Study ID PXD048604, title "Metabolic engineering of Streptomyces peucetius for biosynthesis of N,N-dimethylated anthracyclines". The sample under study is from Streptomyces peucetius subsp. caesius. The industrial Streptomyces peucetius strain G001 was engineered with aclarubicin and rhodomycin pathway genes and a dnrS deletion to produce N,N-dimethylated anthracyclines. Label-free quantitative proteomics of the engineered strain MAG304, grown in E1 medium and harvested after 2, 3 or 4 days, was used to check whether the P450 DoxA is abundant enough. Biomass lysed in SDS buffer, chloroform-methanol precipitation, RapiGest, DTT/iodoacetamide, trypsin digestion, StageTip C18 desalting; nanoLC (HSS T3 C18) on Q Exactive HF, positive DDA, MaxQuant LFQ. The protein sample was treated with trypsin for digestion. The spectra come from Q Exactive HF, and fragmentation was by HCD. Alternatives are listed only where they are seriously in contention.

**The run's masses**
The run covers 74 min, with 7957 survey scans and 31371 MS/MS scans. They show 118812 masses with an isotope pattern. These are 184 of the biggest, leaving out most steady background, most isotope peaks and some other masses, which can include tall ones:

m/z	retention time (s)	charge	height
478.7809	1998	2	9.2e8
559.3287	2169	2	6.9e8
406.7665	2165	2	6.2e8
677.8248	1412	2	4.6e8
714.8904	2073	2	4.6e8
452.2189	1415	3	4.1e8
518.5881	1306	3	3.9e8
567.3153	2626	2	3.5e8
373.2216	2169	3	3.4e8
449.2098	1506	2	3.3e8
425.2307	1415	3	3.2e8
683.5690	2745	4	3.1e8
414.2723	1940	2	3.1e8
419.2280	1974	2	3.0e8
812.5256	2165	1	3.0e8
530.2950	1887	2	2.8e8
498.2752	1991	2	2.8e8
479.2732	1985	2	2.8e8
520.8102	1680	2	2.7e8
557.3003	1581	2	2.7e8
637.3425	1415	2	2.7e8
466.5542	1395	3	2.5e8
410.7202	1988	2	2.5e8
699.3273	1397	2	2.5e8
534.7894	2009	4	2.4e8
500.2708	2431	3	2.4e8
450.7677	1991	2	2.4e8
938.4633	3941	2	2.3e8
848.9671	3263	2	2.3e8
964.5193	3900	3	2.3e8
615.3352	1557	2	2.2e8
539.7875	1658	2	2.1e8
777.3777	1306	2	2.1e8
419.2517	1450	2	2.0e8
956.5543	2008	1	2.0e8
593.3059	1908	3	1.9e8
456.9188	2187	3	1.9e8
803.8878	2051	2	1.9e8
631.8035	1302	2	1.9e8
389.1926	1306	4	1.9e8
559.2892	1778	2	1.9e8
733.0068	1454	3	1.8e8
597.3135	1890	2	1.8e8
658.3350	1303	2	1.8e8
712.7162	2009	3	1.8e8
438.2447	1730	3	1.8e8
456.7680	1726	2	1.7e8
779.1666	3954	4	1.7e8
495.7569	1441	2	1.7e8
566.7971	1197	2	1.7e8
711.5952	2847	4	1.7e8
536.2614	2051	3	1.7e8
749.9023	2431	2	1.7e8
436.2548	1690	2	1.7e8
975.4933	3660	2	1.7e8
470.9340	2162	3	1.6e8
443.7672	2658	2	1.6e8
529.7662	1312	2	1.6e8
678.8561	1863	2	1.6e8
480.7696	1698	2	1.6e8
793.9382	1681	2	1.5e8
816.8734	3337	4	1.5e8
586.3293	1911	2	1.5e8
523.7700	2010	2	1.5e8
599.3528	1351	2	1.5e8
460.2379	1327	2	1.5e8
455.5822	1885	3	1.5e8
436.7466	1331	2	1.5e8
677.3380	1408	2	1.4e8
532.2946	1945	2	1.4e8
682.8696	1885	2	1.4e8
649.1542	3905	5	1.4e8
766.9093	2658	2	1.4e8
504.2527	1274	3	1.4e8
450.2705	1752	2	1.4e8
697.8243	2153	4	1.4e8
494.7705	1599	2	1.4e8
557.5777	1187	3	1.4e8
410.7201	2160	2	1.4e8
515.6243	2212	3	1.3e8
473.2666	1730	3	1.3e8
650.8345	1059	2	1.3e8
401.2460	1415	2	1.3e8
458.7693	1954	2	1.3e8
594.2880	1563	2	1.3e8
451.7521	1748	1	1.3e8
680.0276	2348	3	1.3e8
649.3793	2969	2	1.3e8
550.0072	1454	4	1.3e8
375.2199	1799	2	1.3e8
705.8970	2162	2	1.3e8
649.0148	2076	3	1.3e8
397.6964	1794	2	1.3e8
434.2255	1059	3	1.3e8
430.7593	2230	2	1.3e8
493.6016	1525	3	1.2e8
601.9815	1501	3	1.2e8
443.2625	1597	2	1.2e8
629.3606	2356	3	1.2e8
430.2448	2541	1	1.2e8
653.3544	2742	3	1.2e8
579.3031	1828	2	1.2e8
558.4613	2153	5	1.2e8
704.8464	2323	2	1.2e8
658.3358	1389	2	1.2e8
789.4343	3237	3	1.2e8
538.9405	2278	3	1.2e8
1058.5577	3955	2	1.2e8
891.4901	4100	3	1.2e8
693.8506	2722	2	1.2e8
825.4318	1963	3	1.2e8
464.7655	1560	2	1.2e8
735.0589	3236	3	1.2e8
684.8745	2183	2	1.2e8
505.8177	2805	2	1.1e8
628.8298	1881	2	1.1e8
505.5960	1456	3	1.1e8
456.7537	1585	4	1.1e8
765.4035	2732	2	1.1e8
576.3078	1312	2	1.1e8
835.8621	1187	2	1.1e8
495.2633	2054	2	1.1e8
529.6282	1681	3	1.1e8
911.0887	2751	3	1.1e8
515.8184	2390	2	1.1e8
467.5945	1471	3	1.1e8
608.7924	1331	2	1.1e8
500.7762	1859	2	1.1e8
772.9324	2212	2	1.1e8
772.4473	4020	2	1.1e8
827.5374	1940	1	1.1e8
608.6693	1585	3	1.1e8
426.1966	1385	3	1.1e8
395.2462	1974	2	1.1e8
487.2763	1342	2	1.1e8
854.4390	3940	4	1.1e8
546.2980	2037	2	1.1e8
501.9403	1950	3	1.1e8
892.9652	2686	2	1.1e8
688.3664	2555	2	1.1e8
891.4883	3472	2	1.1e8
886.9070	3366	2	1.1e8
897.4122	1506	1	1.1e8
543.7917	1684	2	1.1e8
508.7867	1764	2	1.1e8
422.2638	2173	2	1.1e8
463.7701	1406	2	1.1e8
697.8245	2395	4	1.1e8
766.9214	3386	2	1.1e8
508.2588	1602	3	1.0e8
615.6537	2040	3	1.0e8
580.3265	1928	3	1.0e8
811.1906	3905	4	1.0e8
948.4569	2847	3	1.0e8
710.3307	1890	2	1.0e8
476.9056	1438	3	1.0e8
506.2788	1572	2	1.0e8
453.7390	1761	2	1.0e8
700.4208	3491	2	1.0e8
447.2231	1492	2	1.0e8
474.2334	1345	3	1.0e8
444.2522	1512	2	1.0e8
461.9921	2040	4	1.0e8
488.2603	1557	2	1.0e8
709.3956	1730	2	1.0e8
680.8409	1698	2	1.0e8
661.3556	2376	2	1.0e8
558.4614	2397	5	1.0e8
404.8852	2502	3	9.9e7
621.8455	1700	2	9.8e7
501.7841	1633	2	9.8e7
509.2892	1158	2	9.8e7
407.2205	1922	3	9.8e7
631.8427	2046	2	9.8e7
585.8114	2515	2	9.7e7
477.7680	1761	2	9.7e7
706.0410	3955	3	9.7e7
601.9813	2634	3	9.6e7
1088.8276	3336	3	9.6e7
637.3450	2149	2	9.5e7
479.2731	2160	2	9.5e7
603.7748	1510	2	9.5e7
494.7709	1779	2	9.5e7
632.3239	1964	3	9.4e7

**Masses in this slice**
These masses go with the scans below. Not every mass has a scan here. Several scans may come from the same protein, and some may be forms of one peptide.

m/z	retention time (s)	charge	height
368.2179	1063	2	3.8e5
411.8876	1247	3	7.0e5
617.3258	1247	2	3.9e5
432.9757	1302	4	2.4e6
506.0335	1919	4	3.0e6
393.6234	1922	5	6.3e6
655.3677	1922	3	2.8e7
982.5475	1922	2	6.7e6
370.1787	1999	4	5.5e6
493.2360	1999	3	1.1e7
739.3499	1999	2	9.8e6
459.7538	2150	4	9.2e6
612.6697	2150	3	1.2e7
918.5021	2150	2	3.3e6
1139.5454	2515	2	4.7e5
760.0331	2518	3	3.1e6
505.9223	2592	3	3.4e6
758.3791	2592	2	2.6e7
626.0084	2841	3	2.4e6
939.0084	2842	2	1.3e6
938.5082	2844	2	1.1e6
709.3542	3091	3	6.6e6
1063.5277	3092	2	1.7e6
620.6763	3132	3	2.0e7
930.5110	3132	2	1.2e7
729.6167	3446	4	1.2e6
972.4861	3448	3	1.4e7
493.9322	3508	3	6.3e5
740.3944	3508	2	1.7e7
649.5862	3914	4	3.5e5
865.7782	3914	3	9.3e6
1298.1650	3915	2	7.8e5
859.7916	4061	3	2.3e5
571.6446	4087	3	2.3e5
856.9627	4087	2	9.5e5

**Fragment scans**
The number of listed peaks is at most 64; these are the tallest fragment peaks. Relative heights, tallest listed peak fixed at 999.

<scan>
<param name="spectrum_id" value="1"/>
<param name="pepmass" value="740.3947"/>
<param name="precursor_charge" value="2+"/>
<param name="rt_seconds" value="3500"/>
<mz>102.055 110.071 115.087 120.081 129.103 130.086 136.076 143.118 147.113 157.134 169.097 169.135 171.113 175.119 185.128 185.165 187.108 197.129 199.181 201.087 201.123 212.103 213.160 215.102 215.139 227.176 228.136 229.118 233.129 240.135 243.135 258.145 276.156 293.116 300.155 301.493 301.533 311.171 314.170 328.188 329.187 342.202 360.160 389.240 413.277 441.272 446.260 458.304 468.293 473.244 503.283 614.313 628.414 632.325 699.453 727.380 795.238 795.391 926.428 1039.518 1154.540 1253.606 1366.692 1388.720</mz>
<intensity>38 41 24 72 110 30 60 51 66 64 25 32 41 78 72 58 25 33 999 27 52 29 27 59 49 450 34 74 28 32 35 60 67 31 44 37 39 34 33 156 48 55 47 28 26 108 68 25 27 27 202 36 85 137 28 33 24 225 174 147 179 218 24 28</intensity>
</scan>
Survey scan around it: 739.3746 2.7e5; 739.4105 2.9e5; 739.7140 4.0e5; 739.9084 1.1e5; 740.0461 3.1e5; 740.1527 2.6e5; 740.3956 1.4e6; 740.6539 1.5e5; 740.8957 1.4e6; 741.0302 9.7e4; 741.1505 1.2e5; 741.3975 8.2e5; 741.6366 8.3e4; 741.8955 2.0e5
Fragment annotation: a2+ 199.181 | b2+ 227.176 | y7+ 795.391 | y11+ 1253.606 | y5+ 503.283 | y10+ 1154.540 | y8+ 926.428 | int. IVD 328.188 | y9+ 1039.518 | y6+ 632.325 | y1-H2O+ 129.103 | b4+ 441.272 | int. DL 229.118 | y4+ 446.260 | y2+ 276.156 | y1+ 147.113 | immonium Y 136.076 | y2-H2O+ 258.145 | int. VD 215.102 | int. IV-CO 185.165 | int. DL-CO 201.123 | int. GL-CO 143.118 | int. LE-CO 215.139 | int. DLM 360.160 | int. GLE 300.155 | int. GL 171.113 | immonium E 102.055 | y6-H2O+ 614.313 | int. LE 243.135 | int. GGL 228.136 | int. YE 293.116 | y1-NH3+ 130.086 | y3+ 389.240 | int. IV 213.160 | a4+ 413.277 | int. VD-CO 187.108 | y12+ 1366.692
Possible identities:
- LIVDLMYEGGLEK [0.99]

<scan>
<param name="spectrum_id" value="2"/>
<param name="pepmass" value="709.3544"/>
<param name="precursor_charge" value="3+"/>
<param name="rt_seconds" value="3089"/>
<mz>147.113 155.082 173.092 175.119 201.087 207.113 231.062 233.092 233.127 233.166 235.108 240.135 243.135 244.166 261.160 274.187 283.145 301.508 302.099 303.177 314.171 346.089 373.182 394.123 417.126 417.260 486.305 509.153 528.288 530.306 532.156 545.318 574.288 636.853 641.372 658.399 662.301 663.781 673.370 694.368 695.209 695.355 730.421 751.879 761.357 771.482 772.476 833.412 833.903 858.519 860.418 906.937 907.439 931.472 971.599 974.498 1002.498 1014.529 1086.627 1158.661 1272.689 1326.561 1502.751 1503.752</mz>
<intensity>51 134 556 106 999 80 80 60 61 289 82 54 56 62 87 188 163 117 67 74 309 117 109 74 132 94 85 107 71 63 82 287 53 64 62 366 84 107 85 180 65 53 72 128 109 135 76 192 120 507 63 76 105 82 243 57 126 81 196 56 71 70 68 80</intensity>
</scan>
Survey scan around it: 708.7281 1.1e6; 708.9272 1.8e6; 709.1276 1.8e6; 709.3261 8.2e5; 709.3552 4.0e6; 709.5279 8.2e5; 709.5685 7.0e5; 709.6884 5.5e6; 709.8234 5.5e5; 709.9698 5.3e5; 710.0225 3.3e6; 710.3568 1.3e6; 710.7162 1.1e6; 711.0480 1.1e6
Fragment annotation: b2+ 201.087 | a2+ 173.092 | y7+ 858.519 | y5+ 658.399 | b3+ 314.171 | int. LF-CO 233.166 | y4+ 545.318 | y8+ 971.599 | y9+ 1086.627 | y14++ 833.412 | y12++ 694.368 | y6+ 771.482 | int. DDDA 417.126 | y13++ 751.879 | int. DDD 346.089 | int. YDDD 509.153 | y15++ iso1 907.439 | y3+ 417.260 | int. LF 261.160 | y8++ 486.305 | y13+ iso1 1503.752 | int. DD 231.062 | y15++ 906.937 | int. YDD 394.123 | y4-NH3+ 528.288 | y11+ 1272.689 | y13+ 1502.751 | int. DDA 302.099 | y11++ 636.853 | y5-NH3+ 641.372 | int. EL 243.135 | y1+ 147.113
Possible identities:
- AELFYDDDADLSIIQNRK [0.99]

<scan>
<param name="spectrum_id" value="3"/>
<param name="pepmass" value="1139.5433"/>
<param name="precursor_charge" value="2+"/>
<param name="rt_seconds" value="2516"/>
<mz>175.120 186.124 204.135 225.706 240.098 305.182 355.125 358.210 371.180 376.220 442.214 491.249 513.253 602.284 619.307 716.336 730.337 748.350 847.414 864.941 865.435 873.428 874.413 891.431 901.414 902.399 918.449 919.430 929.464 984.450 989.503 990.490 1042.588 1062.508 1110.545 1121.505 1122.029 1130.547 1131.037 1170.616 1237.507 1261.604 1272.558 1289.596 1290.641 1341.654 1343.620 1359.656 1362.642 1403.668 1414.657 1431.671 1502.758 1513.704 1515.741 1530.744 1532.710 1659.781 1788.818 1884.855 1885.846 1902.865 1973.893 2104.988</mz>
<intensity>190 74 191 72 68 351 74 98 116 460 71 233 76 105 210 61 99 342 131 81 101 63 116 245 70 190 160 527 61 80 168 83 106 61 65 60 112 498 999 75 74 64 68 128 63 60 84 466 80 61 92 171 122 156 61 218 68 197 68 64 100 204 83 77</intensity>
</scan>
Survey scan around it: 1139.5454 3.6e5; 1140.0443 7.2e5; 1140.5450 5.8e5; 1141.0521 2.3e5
Fragment annotation: p-NH3++ 1131.037 | b8+ 919.430 | p-H2O++ 1130.547 | y13+ 1359.656 | y4+ 376.220 | y3+ 305.182 | y7+ 748.350 | a8+ 891.431 | y5+ 491.249 | b14+ 1530.744 | y6+ 619.307 | b17+ 1902.865 | b15+ 1659.781 | y2+ 204.135 | b8-NH3+ 902.399 | b13+ 1431.671 | y10+ 989.503 | y9+ 918.449 | b14-NH3+ 1513.704 | y8+ 847.414 | b11+ 1289.596 | y6-NH3+ 602.284 | b17-NH3+ 1885.846 | y7-H2O+ 730.337 | y4-H2O+ 358.210 | b13-NH3+ 1414.657 | b12-NH3+ 1343.620 | b18+ 1973.893 | y17++ 864.941 | int. PC(+57.02)IAA 513.253 | y2-H2O+ 186.124 | int. PC(+57.02)IA 442.214 | b8-H2O+ 901.414 | b11-NH3+ 1272.558 | b17-H2O+ 1884.855 | a11+ 1261.604 | b13++ 716.336 | a13+ 1403.668 | y18++ 929.464 | y15+ 1515.741 | y13-H2O+ 1341.654
Possible identities:
- QYEEGRGVPC(+57.02)IAAVEQDATGK [0.99]

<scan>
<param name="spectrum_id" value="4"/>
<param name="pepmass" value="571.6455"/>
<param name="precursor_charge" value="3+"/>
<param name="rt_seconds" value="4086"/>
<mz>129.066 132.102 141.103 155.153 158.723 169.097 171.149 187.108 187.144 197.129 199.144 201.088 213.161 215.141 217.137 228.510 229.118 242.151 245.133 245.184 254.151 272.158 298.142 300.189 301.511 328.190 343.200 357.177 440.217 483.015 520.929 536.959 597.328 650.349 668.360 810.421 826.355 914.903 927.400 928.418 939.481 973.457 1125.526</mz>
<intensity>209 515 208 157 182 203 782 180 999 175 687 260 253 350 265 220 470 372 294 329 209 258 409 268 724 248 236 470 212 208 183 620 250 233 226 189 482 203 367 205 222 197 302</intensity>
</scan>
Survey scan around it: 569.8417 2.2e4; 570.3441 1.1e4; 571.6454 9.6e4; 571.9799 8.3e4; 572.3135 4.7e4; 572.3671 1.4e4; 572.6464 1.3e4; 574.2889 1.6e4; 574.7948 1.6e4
Fragment annotation: a2+ 171.149 | b2+ 199.144 | y1+ 132.102 | y2+ 245.184 | b12+ 1125.526 | b3+ 300.189 | b6+ 597.328 | b7-H2O+ 650.349 | b7+ 668.360 | b10+ 939.481 | b9+ 810.421
Possible identities:
- VVTPAEAAAEADVIMIL [0.99]

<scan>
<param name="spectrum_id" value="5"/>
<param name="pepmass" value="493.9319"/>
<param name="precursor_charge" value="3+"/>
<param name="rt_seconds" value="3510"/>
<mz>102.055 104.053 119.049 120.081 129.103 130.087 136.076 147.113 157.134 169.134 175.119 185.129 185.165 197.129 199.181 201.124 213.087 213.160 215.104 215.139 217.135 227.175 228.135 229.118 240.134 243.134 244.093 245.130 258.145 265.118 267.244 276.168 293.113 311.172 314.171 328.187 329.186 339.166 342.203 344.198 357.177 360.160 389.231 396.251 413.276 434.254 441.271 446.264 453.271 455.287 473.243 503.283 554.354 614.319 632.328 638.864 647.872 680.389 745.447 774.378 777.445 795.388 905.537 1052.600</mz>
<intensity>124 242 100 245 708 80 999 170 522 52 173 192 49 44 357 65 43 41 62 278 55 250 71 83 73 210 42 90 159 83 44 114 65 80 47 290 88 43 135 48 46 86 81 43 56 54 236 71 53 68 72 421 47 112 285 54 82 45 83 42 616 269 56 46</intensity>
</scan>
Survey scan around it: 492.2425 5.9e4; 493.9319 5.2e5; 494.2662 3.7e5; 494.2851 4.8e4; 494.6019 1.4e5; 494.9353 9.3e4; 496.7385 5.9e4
The same neutral mass as scan 1, at another charge and at about the same time. Recurring here: that scan's b2+, b4+, y1+, y4+, y5+, y6+ and y7+.
Fragment annotation: immonium Y 136.076 | y1-H2O+ 129.103 | y5+ 503.283 | a2+ 199.181 | int. IVD 328.187 | y6+ 632.328 | y7+ 795.388 | b2+ 227.175 | immonium M 104.053 | b4+ 441.271 | y1+ 147.113 | y2-H2O+ 258.145 | immonium E 102.055 | y6-H2O+ 614.319 | int. DLM 360.160 | y1-NH3+ 130.087 | y4+ 446.264 | int. GGL 228.135 | a4+ 413.276 | b5+ 554.354 | int. EGGL 357.177 | int. EGG 244.093
Possible identities:
- LIVDLMYEGGLEK [0.99]

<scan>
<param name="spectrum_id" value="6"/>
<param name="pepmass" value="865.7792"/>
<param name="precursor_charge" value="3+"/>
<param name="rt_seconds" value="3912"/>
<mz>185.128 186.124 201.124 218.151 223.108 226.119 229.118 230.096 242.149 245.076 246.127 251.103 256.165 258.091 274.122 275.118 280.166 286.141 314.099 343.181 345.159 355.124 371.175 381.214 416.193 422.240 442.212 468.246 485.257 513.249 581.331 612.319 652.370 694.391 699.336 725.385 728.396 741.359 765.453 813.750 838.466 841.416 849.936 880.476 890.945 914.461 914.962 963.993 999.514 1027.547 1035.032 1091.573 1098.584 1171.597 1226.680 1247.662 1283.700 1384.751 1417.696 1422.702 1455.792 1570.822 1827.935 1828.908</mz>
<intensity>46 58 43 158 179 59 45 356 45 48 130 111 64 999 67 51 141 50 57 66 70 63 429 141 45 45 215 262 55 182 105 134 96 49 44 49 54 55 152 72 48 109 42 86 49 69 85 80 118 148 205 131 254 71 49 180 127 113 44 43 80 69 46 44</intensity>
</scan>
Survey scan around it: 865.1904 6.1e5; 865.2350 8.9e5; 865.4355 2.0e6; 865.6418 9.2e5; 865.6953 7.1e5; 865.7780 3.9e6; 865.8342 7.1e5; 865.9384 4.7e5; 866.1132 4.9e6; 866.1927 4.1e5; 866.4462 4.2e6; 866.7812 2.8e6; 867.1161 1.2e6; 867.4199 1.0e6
Fragment annotation: int. PC(+57.02)I 371.175 | y4+ 468.246 | y10+ 1098.584 | int. PC(+57.02)IA 442.212 | y20++ 1035.032 | int. PC(+57.02)IAA 513.249 | y2+ 218.151 | y7+ 765.453 | y9+ 1027.547 | y3+ 381.214 | int. PC(+57.02)IAAV 612.319 | y21++ 1091.573 | y12+ 1283.700 | y19++ 999.514 | y13+ 1384.751 | y5+ 581.331 | y6+ 652.370 | y8+ 880.476 | y17++ iso1 914.962 | y18++ 963.993 | y14+ 1455.792 | y23+++ 813.750 | y22++ 1171.597 | int. C(+57.02)IA 345.159 | y17++ 914.461 | y15+ 1570.822 | int. IAA 256.165 | y14++ 728.396 | y11+ 1226.680 | y17+ 1827.935 | int. AAV 242.149 | y2-NH3+ 201.124 | y16++ 849.936
Possible identities:
- GVPC(+57.02)IAAVEQDATGKAFDLALSYAK [0.99]

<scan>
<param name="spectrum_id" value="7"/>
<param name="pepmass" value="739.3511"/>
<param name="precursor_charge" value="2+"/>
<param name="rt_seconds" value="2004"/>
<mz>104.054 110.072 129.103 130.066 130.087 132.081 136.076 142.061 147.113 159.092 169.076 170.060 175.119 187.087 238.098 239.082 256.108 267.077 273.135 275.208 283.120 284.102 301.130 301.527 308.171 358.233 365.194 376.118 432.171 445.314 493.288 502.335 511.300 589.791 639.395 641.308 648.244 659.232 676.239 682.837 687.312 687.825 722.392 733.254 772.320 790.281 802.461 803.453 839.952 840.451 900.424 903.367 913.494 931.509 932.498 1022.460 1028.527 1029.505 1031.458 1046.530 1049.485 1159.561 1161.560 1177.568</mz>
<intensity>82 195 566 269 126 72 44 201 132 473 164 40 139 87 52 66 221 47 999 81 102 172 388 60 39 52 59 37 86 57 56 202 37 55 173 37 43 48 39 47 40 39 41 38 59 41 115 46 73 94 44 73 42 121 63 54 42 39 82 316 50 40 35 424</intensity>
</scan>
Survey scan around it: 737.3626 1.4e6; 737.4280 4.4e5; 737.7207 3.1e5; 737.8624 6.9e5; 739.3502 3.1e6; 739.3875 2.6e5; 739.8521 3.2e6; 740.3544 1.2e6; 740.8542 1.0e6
Fragment annotation: a2+ 273.135 | y1-H2O+ 129.103 | immonium W 159.092 | y10+ 1177.568 | b2+ 301.130 | y9+ 1046.530 | y5+ 502.335 | immonium H 110.072 | y6+ 639.395 | b2-NH3+ 284.102 | y1+ 147.113 | y1-NH3+ 130.087 | y8+ 931.509 | y7+ 802.461 | b2-H2O+ 283.120 | b3+ 432.171 | immonium M 104.054 | y2+ 275.208 | int. HGGL 365.194 | y4+ 445.314 | immonium Y 136.076 | a5+ 648.244 | y8-H2O+ 913.494 | y9-H2O+ 1028.527 | y10-H2O+ 1159.561 | b5+ 676.239 | y9-NH3+ 1029.505 | int. MDE 376.118
Possible identities:
- NWMDEYHGGLKK [0.99]

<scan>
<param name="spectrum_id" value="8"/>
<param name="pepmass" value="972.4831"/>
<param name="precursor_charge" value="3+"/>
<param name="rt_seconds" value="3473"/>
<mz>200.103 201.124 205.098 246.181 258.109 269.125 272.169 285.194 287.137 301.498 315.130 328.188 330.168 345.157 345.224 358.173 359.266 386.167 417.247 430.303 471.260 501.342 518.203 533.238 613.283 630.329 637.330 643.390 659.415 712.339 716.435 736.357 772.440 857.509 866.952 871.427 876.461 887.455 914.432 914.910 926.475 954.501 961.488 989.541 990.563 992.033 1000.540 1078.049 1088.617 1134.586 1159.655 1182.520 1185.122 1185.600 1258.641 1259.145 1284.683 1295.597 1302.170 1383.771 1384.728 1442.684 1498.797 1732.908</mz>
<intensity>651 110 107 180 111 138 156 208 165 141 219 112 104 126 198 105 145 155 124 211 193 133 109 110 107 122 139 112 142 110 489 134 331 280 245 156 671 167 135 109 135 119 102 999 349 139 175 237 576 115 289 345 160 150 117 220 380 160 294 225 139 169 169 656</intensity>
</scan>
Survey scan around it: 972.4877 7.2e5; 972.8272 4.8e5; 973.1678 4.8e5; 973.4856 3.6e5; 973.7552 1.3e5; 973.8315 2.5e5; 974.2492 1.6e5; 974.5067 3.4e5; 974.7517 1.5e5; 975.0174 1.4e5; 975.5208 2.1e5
Fragment annotation: y10+ 989.541 | y9+ 876.461 | y11+ 1088.617 | y8+ 716.435 | b10+ 1182.520 | y12+ 1159.655 | int. GEQ 315.130 | y4+ 430.303 | y2+ 246.181 | b12+ 1442.684 | int. GGTA 287.137 | b11+ 1295.597 | int. GEQA 386.167 | y3+ 359.266 | y7+ 659.415 | b16++ 914.432 | b6+ 736.357 | y5+ 501.342 | int. TDL 330.168
Possible identities:
- TTFKEETETDLFGEQAVLC(+57.02)GGTAALVK [0.99]

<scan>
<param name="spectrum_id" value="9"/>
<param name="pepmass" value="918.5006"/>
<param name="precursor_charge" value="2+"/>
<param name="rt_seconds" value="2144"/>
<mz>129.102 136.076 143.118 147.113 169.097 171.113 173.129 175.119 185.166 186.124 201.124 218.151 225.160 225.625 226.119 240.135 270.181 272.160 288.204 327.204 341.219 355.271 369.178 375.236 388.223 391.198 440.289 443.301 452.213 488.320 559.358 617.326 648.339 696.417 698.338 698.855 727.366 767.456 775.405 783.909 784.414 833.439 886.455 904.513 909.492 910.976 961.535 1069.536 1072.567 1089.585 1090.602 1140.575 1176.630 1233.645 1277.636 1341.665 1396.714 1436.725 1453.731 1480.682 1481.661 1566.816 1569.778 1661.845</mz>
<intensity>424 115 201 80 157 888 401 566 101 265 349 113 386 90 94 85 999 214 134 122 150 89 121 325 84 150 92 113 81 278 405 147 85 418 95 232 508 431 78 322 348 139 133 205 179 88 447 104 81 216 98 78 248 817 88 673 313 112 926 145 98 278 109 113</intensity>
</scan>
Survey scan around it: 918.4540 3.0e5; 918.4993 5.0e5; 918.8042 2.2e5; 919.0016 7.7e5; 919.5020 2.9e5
Fragment annotation: b3+ 270.181 | y14+ 1453.731 | b2+ 171.113 | y12+ 1233.645 | y1+ 175.119 | y14++ 727.366 | y9+ 961.535 | y7+ 767.456 | y6+ 696.417 | y5+ 559.358 | int. LS-CO 173.129 | int. LS 201.124 | y15++ iso1 784.414 | y3+ 375.236 | y15++ 783.909 | y13+ 1396.714 | y15+ 1566.816 | y4+ 488.320 | y11+ 1176.630 | y13++ 698.855 | y10+ 1089.585 | int. ALS 272.160 | y8+ 904.513 | a2+ 143.118 | p-H2O++ 909.492 | int. IGYG 391.198 | int. AVIG 341.219 | y12++ 617.326 | y16++ 833.439 | y2+ 288.204 | immonium Y 136.076 | y14-NH3+ 1436.725 | b11+ 1069.536 | b5+ 440.289 | b13+ 1277.636 | y10-NH3+ 1072.567 | b12+ 1140.575 | y15-NH3++ 775.405
Possible identities:
- VAVIGYGSQGHAHALSLR [0.99]

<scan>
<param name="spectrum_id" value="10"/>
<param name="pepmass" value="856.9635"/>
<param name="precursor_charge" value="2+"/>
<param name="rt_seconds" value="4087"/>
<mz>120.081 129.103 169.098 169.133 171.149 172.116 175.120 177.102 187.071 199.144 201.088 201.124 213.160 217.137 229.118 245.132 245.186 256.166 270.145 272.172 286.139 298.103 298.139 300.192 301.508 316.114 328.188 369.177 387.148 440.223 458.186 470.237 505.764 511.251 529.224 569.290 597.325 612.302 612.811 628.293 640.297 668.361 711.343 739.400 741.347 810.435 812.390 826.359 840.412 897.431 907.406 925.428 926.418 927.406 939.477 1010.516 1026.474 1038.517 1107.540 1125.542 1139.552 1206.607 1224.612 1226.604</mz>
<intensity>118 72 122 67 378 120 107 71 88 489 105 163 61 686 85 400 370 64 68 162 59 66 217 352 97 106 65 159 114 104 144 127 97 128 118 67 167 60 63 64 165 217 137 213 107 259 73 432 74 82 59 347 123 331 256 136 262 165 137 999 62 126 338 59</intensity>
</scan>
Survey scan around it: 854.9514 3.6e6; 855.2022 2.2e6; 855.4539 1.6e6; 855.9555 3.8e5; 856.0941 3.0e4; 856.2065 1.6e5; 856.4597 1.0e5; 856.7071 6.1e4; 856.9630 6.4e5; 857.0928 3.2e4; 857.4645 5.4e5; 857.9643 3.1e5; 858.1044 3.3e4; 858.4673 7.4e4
The same neutral mass as scan 4, at another charge and at about the same time. The peaks in common include that scan's b2+, b3+, b6+, b7+, b9+, b10+, b12+ and y2+.
Fragment annotation: b12+ 1125.542 | b2+ 199.144 | a2+ 171.149 | y2+ 245.186 | b3+ 300.192 | b13+ 1224.612 | b9+ 810.435 | b10+ 939.477 | b7+ 668.361 | int. PAE 298.139 | b8+ 739.400 | b6+ 597.325 | int. PAEA 369.177 | b12-H2O+ 1107.540 | b11+ 1010.516 | int. PAEAAA 511.251 | b13-H2O+ 1206.607 | int. AEAD 387.148 | int. EAD 316.114 | int. TPA 270.145 | int. EAD-H2O 298.103 | int. DVI 328.188 | int. ADV 286.139
Possible identities:
- VVTPAEAAAEADVIMIL [0.99]

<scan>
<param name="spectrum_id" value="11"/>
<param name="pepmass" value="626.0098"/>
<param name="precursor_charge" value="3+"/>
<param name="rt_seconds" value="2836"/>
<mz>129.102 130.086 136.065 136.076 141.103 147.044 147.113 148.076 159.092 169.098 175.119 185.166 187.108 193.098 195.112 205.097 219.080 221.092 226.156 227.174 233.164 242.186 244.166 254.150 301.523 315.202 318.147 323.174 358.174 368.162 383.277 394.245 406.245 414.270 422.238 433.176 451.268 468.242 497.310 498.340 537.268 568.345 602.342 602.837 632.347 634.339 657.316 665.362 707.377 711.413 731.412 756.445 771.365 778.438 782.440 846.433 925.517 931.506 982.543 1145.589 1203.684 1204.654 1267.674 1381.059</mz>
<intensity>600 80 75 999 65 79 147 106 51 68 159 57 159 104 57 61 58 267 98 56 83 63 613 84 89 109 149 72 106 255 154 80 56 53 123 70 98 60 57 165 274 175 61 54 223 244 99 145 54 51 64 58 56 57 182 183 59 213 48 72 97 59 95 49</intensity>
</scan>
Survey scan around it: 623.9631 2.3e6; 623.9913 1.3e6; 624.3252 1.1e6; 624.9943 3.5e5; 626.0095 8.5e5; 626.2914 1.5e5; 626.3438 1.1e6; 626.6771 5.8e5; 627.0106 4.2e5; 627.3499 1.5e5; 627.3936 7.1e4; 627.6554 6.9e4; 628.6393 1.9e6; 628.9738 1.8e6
Fragment annotation: immonium Y 136.076 | y2+ 244.166 | y1-H2O+ 129.102 | int. PPAGVD 537.268 | b2+ 221.092 | b3+ 368.162 | y13++ 634.339 | y6+ 632.347 | b9+ 931.506 | y8+ 846.433 | y8-CH4SO+ 782.440 | y6-CH4SO+ 568.345 | int. VAM(+15.99) 318.147 | y1+ 147.113 | int. PPAGV 422.238 | y3+ 315.202 | a2+ 193.098 | y2-H2O+ 226.156 | y13+ 1267.674 | int. KPPA 394.245 | y1-NH3+ 130.086 | int. PPAG 323.174 | b11+ 1145.589 | int. DVAM(+15.99) 433.176 | int. PA 169.098 | int. PA-CO 141.103 | y7+ 731.412 | int. IK 242.186 | int. GF 205.097 | y13-CH4SO++ 602.342 | int. AM(+15.99) 219.080 | int. PP 195.112 | y5-CH4SO+ 497.310 | y4+ 414.270
Possible identities:
- YGFIKPPAGVDVAM(+15.99)VAPK [0.99]

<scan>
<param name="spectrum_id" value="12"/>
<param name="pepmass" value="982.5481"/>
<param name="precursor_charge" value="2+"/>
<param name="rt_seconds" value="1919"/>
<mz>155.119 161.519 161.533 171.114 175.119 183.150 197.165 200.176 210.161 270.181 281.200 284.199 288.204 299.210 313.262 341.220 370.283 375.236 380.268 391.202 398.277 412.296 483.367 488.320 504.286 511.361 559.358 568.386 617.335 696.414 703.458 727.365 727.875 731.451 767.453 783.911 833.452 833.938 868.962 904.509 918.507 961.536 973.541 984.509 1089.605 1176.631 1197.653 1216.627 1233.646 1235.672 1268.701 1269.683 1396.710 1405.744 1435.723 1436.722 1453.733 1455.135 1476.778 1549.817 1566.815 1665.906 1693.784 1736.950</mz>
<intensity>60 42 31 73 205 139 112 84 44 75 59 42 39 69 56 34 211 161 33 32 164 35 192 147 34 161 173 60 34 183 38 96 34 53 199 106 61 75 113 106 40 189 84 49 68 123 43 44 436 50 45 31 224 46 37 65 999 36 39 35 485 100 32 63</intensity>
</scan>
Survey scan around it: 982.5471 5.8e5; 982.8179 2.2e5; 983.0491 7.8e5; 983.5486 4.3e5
Compared with scan 9, this peptide measures about 128.10 Da heavier. Recurring here: scan 9's y12+, y12++, y13+, y14+, y14++, y15+, y15++ and y16++. Shifted by that mass: that scan's b2+ to 299.210 (b3+ here), b3+ to 398.277 (b4+ here), b5+ to 568.386 (b6+ here), b11+ to 1197.653 (b12+ here), b13+ to 1405.744 (b14+ here).
Fragment annotation: y14+ 1453.733 | y15+ 1566.815 | y12+ 1233.646 | y13+ 1396.710 | a4+ 370.283 | y1+ 175.119 | y7+ 767.453 | a5+ 483.367 | y9+ 961.536 | y6+ 696.414 | y5+ 559.358 | b4+ 398.277 | y3+ 375.236 | b5+ 511.361 | y4+ 488.320 | y11+ 1176.631 | y17++ 868.962 | y8+ 904.509 | y15++ 783.911 | y16+ 1665.906 | y14++ 727.365 | a2+ 200.176 | p-H2O++ 973.541 | int. VAV 270.181 | int. VA 171.114 | b3+ 299.210 | y10+ 1089.605 | y14-NH3+ 1436.722 | y17+ 1736.950 | y16++ 833.452 | b6+ 568.386 | b3-H2O+ 281.200 | b7+ 731.451 | b14+ 1405.744 | y12-NH3+ 1216.627 | b2-H2O+ 210.161 | b12+ 1197.653 | int. AVI 284.199 | y18++ 918.507 | y2+ 288.204 | b15+ 1476.778 | y14-H2O+ 1435.723 | y15-NH3+ 1549.817 | y12++ 617.335 | int. AVIG 341.220 | b4-H2O+ 380.268 | int. IGYG 391.202
Possible identities:
- KVAVIGYGSQGHAHALSLR [0.99]

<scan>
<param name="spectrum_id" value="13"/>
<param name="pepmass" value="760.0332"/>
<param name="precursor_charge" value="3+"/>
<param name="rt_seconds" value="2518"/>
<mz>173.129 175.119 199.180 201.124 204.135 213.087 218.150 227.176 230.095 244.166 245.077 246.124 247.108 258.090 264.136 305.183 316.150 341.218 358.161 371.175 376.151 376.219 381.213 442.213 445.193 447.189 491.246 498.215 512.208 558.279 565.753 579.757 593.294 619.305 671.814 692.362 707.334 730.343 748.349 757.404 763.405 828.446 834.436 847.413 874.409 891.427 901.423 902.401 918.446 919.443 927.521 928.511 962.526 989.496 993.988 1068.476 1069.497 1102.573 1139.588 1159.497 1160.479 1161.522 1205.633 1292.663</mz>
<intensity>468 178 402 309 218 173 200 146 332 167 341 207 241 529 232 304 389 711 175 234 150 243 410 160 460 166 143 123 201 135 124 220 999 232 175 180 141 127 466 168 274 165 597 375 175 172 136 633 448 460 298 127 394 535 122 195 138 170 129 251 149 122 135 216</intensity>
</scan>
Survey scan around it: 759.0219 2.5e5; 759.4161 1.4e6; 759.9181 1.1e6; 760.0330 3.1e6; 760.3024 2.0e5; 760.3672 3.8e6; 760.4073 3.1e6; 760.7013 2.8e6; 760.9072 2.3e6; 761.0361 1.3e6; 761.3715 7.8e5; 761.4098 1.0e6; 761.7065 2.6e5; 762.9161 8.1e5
Same neutral mass as scan 3, in a different charge state and at about the same time. Shared peaks include scan 3's y3+, y4+, y5+, y6+, y7+, y8+, y9+ and y10+.
Fragment annotation: b8-NH3+ 902.401 | y10+ 989.496 | y7+ 748.349 | b8+ 919.443 | y9+ 918.446 | y8+ 847.413 | y3+ 305.183 | b10-NH3+ 1159.497 | y4+ 376.219 | int. PC(+57.02)I 371.175 | a2+ 264.136 | y6+ 619.305 | b10-H2O++ 579.757 | y2+ 204.135 | y5++ 246.124 | b12-H2O++ 671.814 | a8+ 891.427 | y11+ 1102.573 | int. PC(+57.02)IA 442.213 | y5+ 491.246 | b13-H2O++ 707.334 | b8-H2O+ 901.423 | y7-H2O+ 730.343 | y19++ 993.988
Possible identities:
- QYEEGRGVPC(+57.02)IAAVEQDATGK [0.99]

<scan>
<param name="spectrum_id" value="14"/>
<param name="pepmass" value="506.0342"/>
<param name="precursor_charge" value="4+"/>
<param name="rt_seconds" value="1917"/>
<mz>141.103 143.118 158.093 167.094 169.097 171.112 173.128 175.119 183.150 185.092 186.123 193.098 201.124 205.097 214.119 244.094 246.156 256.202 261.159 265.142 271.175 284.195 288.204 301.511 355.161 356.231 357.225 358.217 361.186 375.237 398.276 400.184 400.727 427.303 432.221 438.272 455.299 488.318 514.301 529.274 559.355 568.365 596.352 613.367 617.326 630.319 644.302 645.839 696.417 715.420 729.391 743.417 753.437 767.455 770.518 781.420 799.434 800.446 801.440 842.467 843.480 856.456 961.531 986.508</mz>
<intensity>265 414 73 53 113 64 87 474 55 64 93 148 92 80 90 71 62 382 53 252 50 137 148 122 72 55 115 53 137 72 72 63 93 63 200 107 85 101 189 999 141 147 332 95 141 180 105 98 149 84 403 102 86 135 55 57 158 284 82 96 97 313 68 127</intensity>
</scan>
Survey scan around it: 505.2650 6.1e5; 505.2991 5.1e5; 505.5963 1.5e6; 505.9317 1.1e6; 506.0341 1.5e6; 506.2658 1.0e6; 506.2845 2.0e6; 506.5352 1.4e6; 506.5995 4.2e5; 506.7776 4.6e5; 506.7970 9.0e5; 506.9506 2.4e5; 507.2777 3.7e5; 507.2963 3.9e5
Against scan 12, this peptide measures about 57.03 Da heavier. Recurring here: scan 12's y2+, y3+, y4+, y5+, y6+, y7+, y9+ and y12++. Moved by the same mass: scan 12's b3+ to 356.231, b4+ to 455.299.
Fragment annotation: y1+ 175.119 | y6+ 696.417 | y2+ 288.204 | y5+ 559.355 | y12++ 617.326 | int. AVI 284.195 | y7+ 767.455 | y3-H2O+ 357.225 | b4-NH3+ 438.272 | y4+ 488.318 | b1+ 186.123 | b4+ 455.299 | y1-NH3+ 158.093 | y3+ 375.237 | y9+ 961.531 | a4+ 427.303 | b3+ 356.231 | y2-NH3+ 271.175
Possible identities:
- (+57.02)-KVAVIGYGSQGHAHALSLR [0.70]
- K(+57.02)VAVIGYGSQGHAHALSLR [0.05]

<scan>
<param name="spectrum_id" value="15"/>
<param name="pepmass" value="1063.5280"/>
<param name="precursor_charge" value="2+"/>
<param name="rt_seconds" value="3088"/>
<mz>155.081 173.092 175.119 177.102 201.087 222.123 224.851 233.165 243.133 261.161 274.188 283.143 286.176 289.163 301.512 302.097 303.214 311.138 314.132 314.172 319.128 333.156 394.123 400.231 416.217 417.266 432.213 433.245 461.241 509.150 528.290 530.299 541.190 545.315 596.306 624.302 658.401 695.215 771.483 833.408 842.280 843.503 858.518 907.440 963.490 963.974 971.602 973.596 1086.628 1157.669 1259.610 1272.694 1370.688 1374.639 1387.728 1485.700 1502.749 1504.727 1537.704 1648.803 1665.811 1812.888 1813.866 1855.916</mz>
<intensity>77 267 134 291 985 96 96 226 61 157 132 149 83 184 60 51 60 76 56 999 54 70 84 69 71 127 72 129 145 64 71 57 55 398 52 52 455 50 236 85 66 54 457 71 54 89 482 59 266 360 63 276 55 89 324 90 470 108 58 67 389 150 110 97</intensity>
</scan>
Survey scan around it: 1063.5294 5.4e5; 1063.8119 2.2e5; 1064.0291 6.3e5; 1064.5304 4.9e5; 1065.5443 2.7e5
The same neutral mass as scan 2, in a different charge state and at about the same time. Shared peaks include that scan's y5+, y6+, y7+, y8+, y9+, y11+, y13+ and y14++.
Fragment annotation: b3+ 314.172 | b2+ 201.087 | y8+ 971.602 | y13+ 1502.749 | y7+ 858.518 | y5+ 658.401 | y4+ 545.315 | y14+ 1665.811 | y10+ 1157.669 | y12+ 1387.728 | y11+ 1272.694 | a2+ 173.092 | y9+ 1086.628 | y6+ 771.483 | int. LF-CO 233.165 | int. LF 261.161 | y15+ 1812.888 | int. FY-CO 283.143 | b4+ 461.241 | a4+ 433.245 | y14++ 833.408 | int. YDD 394.123 | a3+ 286.176 | int. FY 311.138 | y4-NH3+ 528.290 | y3-NH3+ 400.231 | int. YDDD 509.150 | int. EL 243.133 | y2+ 303.214 | y12-NH3+ 1370.688 | int. FYDD 541.190 | y16++ 963.490 | b5+ 624.302 | a5+ 596.306 | int. DDA 302.097
Possible identities:
- AELFYDDDADLSIIQNRK [0.99]

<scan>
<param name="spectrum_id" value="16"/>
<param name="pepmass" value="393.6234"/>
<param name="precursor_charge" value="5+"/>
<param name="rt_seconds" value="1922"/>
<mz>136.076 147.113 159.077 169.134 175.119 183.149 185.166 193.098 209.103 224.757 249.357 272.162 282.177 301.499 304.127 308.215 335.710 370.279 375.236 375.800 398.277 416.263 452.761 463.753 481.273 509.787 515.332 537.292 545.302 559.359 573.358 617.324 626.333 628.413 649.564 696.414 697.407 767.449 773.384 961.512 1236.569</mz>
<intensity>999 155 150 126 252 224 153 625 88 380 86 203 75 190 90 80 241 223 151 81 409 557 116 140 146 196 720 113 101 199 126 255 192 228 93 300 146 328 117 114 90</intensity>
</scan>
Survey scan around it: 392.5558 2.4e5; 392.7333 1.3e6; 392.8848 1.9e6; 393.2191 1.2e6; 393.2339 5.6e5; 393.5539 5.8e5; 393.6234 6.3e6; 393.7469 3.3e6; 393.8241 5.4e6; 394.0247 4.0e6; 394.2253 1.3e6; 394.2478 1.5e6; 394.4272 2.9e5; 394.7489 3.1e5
Same neutral mass as scan 12, at another charge and at about the same time. The peaks in common include that scan's b4+, y1+, y3+, y5+, y6+, y7+ and y12++.
Fragment annotation: immonium Y 136.076 | b4+ 398.277 | y7+ 767.449 | y6+ 696.414 | y12++ 617.324 | y1+ 175.119 | a4+ 370.279 | int. ALS 272.162 | y5+ 559.359 | b13-NH3++ 626.333 | y3+ 375.236 | y9++ 481.273 | y8++ 452.761 | y10++ 545.302
Possible identities:
- KVAVIGYGSQGHAHALSLR [0.99]

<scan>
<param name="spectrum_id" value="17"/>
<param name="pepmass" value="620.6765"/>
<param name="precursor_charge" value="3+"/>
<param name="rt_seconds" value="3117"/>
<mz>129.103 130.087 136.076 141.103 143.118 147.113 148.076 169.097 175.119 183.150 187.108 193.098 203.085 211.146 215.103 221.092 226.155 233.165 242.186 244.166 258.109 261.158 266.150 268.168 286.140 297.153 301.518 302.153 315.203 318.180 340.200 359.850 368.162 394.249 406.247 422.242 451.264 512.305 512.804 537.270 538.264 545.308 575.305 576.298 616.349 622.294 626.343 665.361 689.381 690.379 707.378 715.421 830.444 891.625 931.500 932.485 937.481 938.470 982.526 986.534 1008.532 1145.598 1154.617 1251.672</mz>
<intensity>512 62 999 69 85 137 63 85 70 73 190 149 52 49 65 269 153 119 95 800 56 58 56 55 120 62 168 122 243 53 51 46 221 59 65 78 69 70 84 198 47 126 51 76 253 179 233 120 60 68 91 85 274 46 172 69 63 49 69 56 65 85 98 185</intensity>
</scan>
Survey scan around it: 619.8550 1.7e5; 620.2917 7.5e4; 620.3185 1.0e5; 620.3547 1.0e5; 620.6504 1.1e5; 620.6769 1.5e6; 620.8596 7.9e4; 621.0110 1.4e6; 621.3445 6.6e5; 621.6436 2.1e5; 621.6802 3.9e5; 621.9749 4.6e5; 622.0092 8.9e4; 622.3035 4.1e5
Compared with scan 11, this peptide measures about 16.00 Da lighter. Recurring here: that scan's b2+, b3+, b9+, b11+, y1+, y2+ and y3+. Shifted by that mass, divided by the ion's charge: that scan's y6+ to 616.349, y7+ to 715.421, y8+ to 830.444, y13+ to 1251.672, y13++ to 626.343.
Fragment annotation: immonium Y 136.076 | y2+ 244.166 | y1-H2O+ 129.103 | y8+ 830.444 | b2+ 221.092 | y6+ 616.349 | y3+ 315.203 | y13++ 626.343 | b3+ 368.162 | int. PPAGVD 537.270 | int. VD-CO 187.108 | y13+ 1251.672 | b9+ 931.500 | y2-H2O+ 226.155 | a2+ 193.098 | y1+ 147.113 | y5+ 545.308 | int. VAM 302.153 | int. DVA 286.140 | int. FI-CO 233.165 | y12+ 1154.617 | int. IK 242.186 | int. PA 169.097 | y7+ 715.421 | b11+ 1145.598 | int. PPAGV 422.242 | int. PA-CO 141.103 | int. VD 215.103 | y1-NH3+ 130.087 | int. FI 261.158 | y10+ 986.534 | int. PPA 266.150 | int. GFI 318.180 | b2-H2O+ 203.085
Possible identities:
- YGFIKPPAGVDVAMVAPK [0.99]

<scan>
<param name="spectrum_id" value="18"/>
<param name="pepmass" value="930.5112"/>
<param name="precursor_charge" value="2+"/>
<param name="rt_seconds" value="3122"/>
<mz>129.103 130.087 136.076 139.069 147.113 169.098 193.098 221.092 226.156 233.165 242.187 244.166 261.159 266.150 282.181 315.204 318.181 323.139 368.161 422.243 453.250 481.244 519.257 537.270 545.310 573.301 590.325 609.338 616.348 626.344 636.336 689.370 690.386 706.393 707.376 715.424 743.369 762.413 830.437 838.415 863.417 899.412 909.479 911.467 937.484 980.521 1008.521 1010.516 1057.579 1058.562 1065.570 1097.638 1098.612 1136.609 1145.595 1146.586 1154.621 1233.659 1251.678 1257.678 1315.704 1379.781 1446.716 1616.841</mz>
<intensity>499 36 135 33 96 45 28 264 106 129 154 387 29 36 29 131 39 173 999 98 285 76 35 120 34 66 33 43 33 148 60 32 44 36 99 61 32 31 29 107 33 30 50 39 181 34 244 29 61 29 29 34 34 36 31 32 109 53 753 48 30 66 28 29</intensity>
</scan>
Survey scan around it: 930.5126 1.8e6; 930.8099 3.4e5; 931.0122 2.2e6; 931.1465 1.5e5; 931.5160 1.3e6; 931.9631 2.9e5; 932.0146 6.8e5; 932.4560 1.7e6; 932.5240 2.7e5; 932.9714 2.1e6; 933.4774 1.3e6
The same neutral mass as scan 17, at another charge and at about the same time. Shared peaks include that scan's y3+, y5+, y6+, y7+, y8+, y12+, y13+ and y13++.
Fragment annotation: b3+ 368.161 | y13+ 1251.678 | y1-H2O+ 129.103 | y2+ 244.166 | a4+ 453.250 | b2+ 221.092 | int. IK 242.187 | y13++ 626.344 | immonium Y 136.076 | y3+ 315.204 | int. FI-CO 233.165 | int. PPAGVD 537.270 | y12+ 1154.621 | y2-H2O+ 226.156 | int. PPAGV 422.243 | y1+ 147.113 | b4+ 481.244 | y14+ 1379.781 | b11++ 573.301 | y11+ 1057.579 | y7+ 715.424 | y13-H2O+ 1233.659 | int. PA 169.098 | y14++ 690.386 | b5+ 609.338 | int. GFI 318.181 | y1-NH3+ 130.087 | b6+ 706.393 | y12-H2O+ 1136.609 | int. PPA 266.150 | y5+ 545.310 | y6+ 616.348 | b6-NH3+ 689.370 | b11+ 1145.595 | b13+ 1315.704 | y8+ 830.437 | int. FI 261.159 | b16+ 1616.841 | a2+ 193.098
Possible identities:
- YGFIKPPAGVDVAMVAPK [0.99]

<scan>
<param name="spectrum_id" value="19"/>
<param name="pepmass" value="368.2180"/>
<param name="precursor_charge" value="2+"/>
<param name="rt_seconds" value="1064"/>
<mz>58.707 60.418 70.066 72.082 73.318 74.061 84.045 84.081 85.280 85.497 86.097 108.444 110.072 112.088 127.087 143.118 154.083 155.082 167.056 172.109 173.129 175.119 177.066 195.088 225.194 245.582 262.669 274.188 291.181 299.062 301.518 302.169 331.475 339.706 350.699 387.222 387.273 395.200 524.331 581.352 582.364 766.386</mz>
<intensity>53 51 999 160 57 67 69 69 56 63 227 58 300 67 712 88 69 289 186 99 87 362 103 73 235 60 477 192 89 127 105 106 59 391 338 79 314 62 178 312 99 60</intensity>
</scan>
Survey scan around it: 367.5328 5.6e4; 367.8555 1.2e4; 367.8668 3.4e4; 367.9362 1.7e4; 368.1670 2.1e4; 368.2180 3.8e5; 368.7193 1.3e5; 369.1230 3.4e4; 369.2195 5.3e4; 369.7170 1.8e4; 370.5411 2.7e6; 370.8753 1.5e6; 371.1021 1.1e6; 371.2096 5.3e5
Fragment annotation: immonium P 70.066 | a2+ 127.087 | y4++ 262.669 | y6++ 339.706 | y1+ 175.119 | y3+ 387.273 | y5+ 581.352 | immonium H 110.072 | b2+ 155.082 | immonium L/I 86.097 | y2+ 274.188 | y4+ 524.331 | immonium V 72.082 | y5++ 291.181 | int. GH 195.088 | immonium R-NH3 112.088
Possible identities:
- GPGHLVR [0.99]

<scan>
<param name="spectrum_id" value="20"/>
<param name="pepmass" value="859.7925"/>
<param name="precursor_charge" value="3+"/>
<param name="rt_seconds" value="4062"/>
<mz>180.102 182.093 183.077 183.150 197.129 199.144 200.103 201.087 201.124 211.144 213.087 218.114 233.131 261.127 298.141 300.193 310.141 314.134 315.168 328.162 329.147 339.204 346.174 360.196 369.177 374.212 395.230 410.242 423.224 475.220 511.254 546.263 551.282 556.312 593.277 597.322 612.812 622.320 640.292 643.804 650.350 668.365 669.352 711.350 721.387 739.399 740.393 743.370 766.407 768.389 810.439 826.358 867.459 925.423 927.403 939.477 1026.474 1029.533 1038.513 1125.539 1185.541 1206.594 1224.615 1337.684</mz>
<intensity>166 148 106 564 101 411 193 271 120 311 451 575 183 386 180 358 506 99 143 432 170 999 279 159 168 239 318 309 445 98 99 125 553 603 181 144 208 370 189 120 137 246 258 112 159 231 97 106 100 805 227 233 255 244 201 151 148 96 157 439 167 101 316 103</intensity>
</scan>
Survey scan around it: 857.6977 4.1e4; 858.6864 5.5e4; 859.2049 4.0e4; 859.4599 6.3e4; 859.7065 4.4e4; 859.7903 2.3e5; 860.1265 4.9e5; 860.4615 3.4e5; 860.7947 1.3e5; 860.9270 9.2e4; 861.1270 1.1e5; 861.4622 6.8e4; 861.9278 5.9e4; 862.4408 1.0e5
Relative to scan 4, the neutral mass is about 864.44 Da heavier. Shared peaks include that scan's b2+, b3+, b6+, b7+, b9+, b10+ and b12+.
Fragment annotation: int. PIQ 339.204 | y7+ 768.389 | y5+ 556.312 | y2+ 218.114 | int. PDPIQ 551.282 | int. PDP 310.141 | int. PDPI 423.224 | b12+ 1125.539 | y3-H2O+ 328.162 | b2+ 199.144 | int. PDPIQA 622.320 | b3+ 300.193 | b13+ 1224.615 | int. PIQA 410.242 | y3+ 346.174 | y2-NH3+ 201.087 | y8+ 867.459 | b7+ 668.365 | int. IM(+15.99)I 374.212 | b8+ 739.399 | b9+ 810.439 | y2-H2O+ 200.103 | int. PAE 298.141 | y3-NH3+ 329.147 | int. PAEA 369.177 | int. VIM(+15.99) 360.196 | b8-H2O+ 721.387 | b10+ 939.477 | b6+ 597.322 | b7-H2O+ 650.350 | b14+ 1337.684 | b13-H2O+ 1206.594 | int. PAEAAA 511.254 | int. DVIM(+15.99) 475.220
Possible identities:
- VVTPAEAAAEADVIM(+15.99)ILVPDPIQAQ [0.99]

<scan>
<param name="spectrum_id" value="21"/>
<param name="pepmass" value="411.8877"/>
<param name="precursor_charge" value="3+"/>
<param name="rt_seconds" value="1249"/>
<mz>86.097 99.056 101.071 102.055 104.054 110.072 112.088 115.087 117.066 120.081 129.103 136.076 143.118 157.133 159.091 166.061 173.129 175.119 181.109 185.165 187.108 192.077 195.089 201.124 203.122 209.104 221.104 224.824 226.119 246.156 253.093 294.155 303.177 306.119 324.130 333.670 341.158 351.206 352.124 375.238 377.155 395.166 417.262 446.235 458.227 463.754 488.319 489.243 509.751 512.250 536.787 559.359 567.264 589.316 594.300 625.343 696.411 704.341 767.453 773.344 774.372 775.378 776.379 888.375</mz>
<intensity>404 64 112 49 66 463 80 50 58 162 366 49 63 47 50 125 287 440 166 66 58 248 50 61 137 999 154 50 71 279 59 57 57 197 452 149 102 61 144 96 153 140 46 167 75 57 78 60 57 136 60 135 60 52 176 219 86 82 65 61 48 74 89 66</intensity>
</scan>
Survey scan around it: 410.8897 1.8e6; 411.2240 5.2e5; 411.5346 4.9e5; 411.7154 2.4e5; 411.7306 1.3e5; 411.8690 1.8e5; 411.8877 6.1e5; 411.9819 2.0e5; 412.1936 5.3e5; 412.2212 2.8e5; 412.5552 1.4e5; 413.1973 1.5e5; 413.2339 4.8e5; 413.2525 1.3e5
Compared with scan 9, the neutral mass is about 602.35 Da lighter. Recurring here: scan 9's y1+, y3+, y4+, y5+, y6+ and y7+.
Fragment annotation: immonium H 110.072 | y1+ 175.119 | immonium L/I 86.097 | y5+ 559.359 | immonium Q 101.071 | y3+ 375.238 | y6+ 696.411 | immonium R-NH3 112.088 | y4+ 488.319 | y7+ 767.453 | y10-NH3++ 536.787 | a2+ 117.066
Possible identities:
- GSQGHAHALSLR [0.90]

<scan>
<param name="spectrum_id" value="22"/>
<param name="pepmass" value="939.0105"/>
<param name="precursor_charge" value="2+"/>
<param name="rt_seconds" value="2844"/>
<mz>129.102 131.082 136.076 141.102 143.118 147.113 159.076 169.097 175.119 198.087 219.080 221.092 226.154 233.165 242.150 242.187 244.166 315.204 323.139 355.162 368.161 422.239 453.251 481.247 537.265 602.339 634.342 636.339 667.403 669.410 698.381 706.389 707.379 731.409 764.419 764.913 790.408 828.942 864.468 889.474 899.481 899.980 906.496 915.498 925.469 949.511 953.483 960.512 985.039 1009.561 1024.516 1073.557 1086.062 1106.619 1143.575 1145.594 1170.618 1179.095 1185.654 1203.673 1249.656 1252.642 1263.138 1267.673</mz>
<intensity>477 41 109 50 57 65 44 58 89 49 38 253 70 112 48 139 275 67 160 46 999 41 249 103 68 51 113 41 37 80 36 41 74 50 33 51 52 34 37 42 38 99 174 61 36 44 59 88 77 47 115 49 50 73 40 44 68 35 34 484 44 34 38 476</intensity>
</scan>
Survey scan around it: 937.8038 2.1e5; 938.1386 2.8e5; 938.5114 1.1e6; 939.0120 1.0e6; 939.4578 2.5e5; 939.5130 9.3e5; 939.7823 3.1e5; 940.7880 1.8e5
Fragment annotation: b3+ 368.161 | y13-CH4SO+ 1203.673 | y1-H2O+ 129.102 | y13+ 1267.673 | y2+ 244.166 | b2+ 221.092 | a4+ 453.251 | int. IK 242.187 | y13++ 634.342 | immonium Y 136.076 | b4+ 481.247 | y12-CH4SO+ 1106.619 | y2-H2O+ 226.154 | y12+ 1170.618 | int. PPAGVD 537.265 | y3+ 315.204 | y1+ 147.113 | int. PA 169.097 | y13-CH4SO++ 602.339 | int. PA-CO 141.102 | y7+ 731.409 | y11+ 1073.557 | y13-H2O+ 1249.656 | b11+ 1145.594 | int. PPAGV 422.239 | b6+ 706.389 | int. AM(+15.99) 219.080 | y14++ 698.381
Possible identities:
- YGFIKPPAGVDVAM(+15.99)VAPK selected as M+1 [0.99]

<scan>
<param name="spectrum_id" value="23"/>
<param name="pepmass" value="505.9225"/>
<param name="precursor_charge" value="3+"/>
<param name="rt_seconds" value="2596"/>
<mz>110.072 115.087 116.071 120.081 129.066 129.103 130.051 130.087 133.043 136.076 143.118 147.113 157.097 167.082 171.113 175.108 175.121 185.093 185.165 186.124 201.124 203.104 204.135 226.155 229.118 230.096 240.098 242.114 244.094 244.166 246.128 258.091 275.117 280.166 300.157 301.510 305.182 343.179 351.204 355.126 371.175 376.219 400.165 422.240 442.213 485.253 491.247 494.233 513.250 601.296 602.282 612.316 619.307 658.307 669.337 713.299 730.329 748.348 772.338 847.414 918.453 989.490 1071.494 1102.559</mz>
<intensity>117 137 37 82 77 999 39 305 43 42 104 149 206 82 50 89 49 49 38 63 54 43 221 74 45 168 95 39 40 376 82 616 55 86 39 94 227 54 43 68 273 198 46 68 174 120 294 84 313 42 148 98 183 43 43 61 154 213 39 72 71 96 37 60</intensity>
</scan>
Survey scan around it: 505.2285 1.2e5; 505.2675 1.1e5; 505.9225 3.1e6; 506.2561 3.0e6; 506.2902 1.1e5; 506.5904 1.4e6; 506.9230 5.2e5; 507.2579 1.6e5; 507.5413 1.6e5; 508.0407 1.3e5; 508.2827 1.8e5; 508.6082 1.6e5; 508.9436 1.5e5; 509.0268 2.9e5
Compared with scan 3, the neutral mass is about 762.33 Da lighter. Shared peaks include scan 3's y3+, y4+, y5+, y6+, y7+, y8+, y9+ and y10+. Moved by the same mass: that scan's b13+ to 669.337 (b7+ here).
Fragment annotation: a2+ 129.103 | int. PC(+57.02) 258.091 | int. PC(+57.02)IAA 513.250 | y1-NH3+ 130.087 | y5+ 491.247 | int. PC(+57.02)I 371.175 | y3+ 305.182 | y2+ 204.135 | y7+ 748.348 | b2+ 157.097 | y4+ 376.219 | y6+ 619.307 | int. PC(+57.02)IA 442.213 | int. PC(+57.02)-CO 230.096 | y1+ 147.113 | y6-NH3+ 602.282 | int. AV-CO 143.118 | int. PC(+57.02)IAAV 612.316 | y10+ 989.490 | y5++ 246.128 | a3+ 226.155 | y8+ 847.414 | y9+ 918.453 | y2-H2O+ 186.124 | int. VE-CO 201.124 | int. AV 171.113 | int. VE 229.118 | immonium C(cam) 133.043 | b7+ 669.337 | y6-H2O+ 601.296 | int. QD 244.094 | int. AVE 300.157
Possible identities:
- GVPC(+57.02)IAAVEQDATGK [0.99]

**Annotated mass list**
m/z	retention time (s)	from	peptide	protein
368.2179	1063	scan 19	GPGHLVR	ilvC
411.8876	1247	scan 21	GSQGHAHALSLR	ilvC
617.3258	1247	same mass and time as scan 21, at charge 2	GSQGHAHALSLR	ilvC
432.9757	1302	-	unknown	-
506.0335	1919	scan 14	(+57.02)-KVAVIGYGSQGHAHALSLR (uncertain)	ilvC, if the peptide is right
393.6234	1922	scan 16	KVAVIGYGSQGHAHALSLR	ilvC
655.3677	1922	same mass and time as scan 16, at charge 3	KVAVIGYGSQGHAHALSLR	ilvC
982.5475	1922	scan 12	KVAVIGYGSQGHAHALSLR	ilvC
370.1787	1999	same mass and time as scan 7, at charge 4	NWMDEYHGGLKK	ilvC
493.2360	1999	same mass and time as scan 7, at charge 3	NWMDEYHGGLKK	ilvC
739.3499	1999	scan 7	NWMDEYHGGLKK	ilvC
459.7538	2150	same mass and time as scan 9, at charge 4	VAVIGYGSQGHAHALSLR	ilvC
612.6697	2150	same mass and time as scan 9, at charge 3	VAVIGYGSQGHAHALSLR	ilvC
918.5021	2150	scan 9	VAVIGYGSQGHAHALSLR	ilvC
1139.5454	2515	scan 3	QYEEGRGVPC(+57.02)IAAVEQDATGK	ilvC
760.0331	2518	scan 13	QYEEGRGVPC(+57.02)IAAVEQDATGK	ilvC
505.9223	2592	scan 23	GVPC(+57.02)IAAVEQDATGK	ilvC
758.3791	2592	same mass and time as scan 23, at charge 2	GVPC(+57.02)IAAVEQDATGK	ilvC
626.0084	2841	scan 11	YGFIKPPAGVDVAM(+15.99)VAPK	ilvC
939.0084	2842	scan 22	YGFIKPPAGVDVAM(+15.99)VAPK selected as M+1	ilvC
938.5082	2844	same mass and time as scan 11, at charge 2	YGFIKPPAGVDVAM(+15.99)VAPK	ilvC
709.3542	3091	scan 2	AELFYDDDADLSIIQNRK	ilvC
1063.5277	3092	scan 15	AELFYDDDADLSIIQNRK	ilvC
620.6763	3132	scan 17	YGFIKPPAGVDVAMVAPK	ilvC
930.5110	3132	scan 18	YGFIKPPAGVDVAMVAPK	ilvC
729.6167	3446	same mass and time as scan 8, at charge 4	TTFKEETETDLFGEQAVLC(+57.02)GGTAALVK	ilvC
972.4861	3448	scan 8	TTFKEETETDLFGEQAVLC(+57.02)GGTAALVK	ilvC
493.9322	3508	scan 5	LIVDLMYEGGLEK	ilvC
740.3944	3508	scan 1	LIVDLMYEGGLEK	ilvC
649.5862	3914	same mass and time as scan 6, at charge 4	GVPC(+57.02)IAAVEQDATGKAFDLALSYAK	ilvC
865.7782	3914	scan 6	GVPC(+57.02)IAAVEQDATGKAFDLALSYAK	ilvC
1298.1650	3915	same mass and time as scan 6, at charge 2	GVPC(+57.02)IAAVEQDATGKAFDLALSYAK	ilvC
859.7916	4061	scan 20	VVTPAEAAAEADVIM(+15.99)ILVPDPIQAQ	ilvC
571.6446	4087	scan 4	VVTPAEAAAEADVIMIL	ilvC
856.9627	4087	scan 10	VVTPAEAAAEADVIMIL	ilvC

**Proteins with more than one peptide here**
- Scans 1, 2, 3, 4, 5, 6, 7, 8, 9, 10, 11, 12, 13, 15, 16, 17, 18, 19, 20, 21, 22 and 23: 14 peptides of Ketol-acid reductoisomerase (NADP(+)) (ilvC, A0ABY6IF96). These scans cover residues 19-54, 81-105, 131-155, 157-187, 199-225, 251-263 and 307-318 of its 350 residues. Scan 14 may belong here too.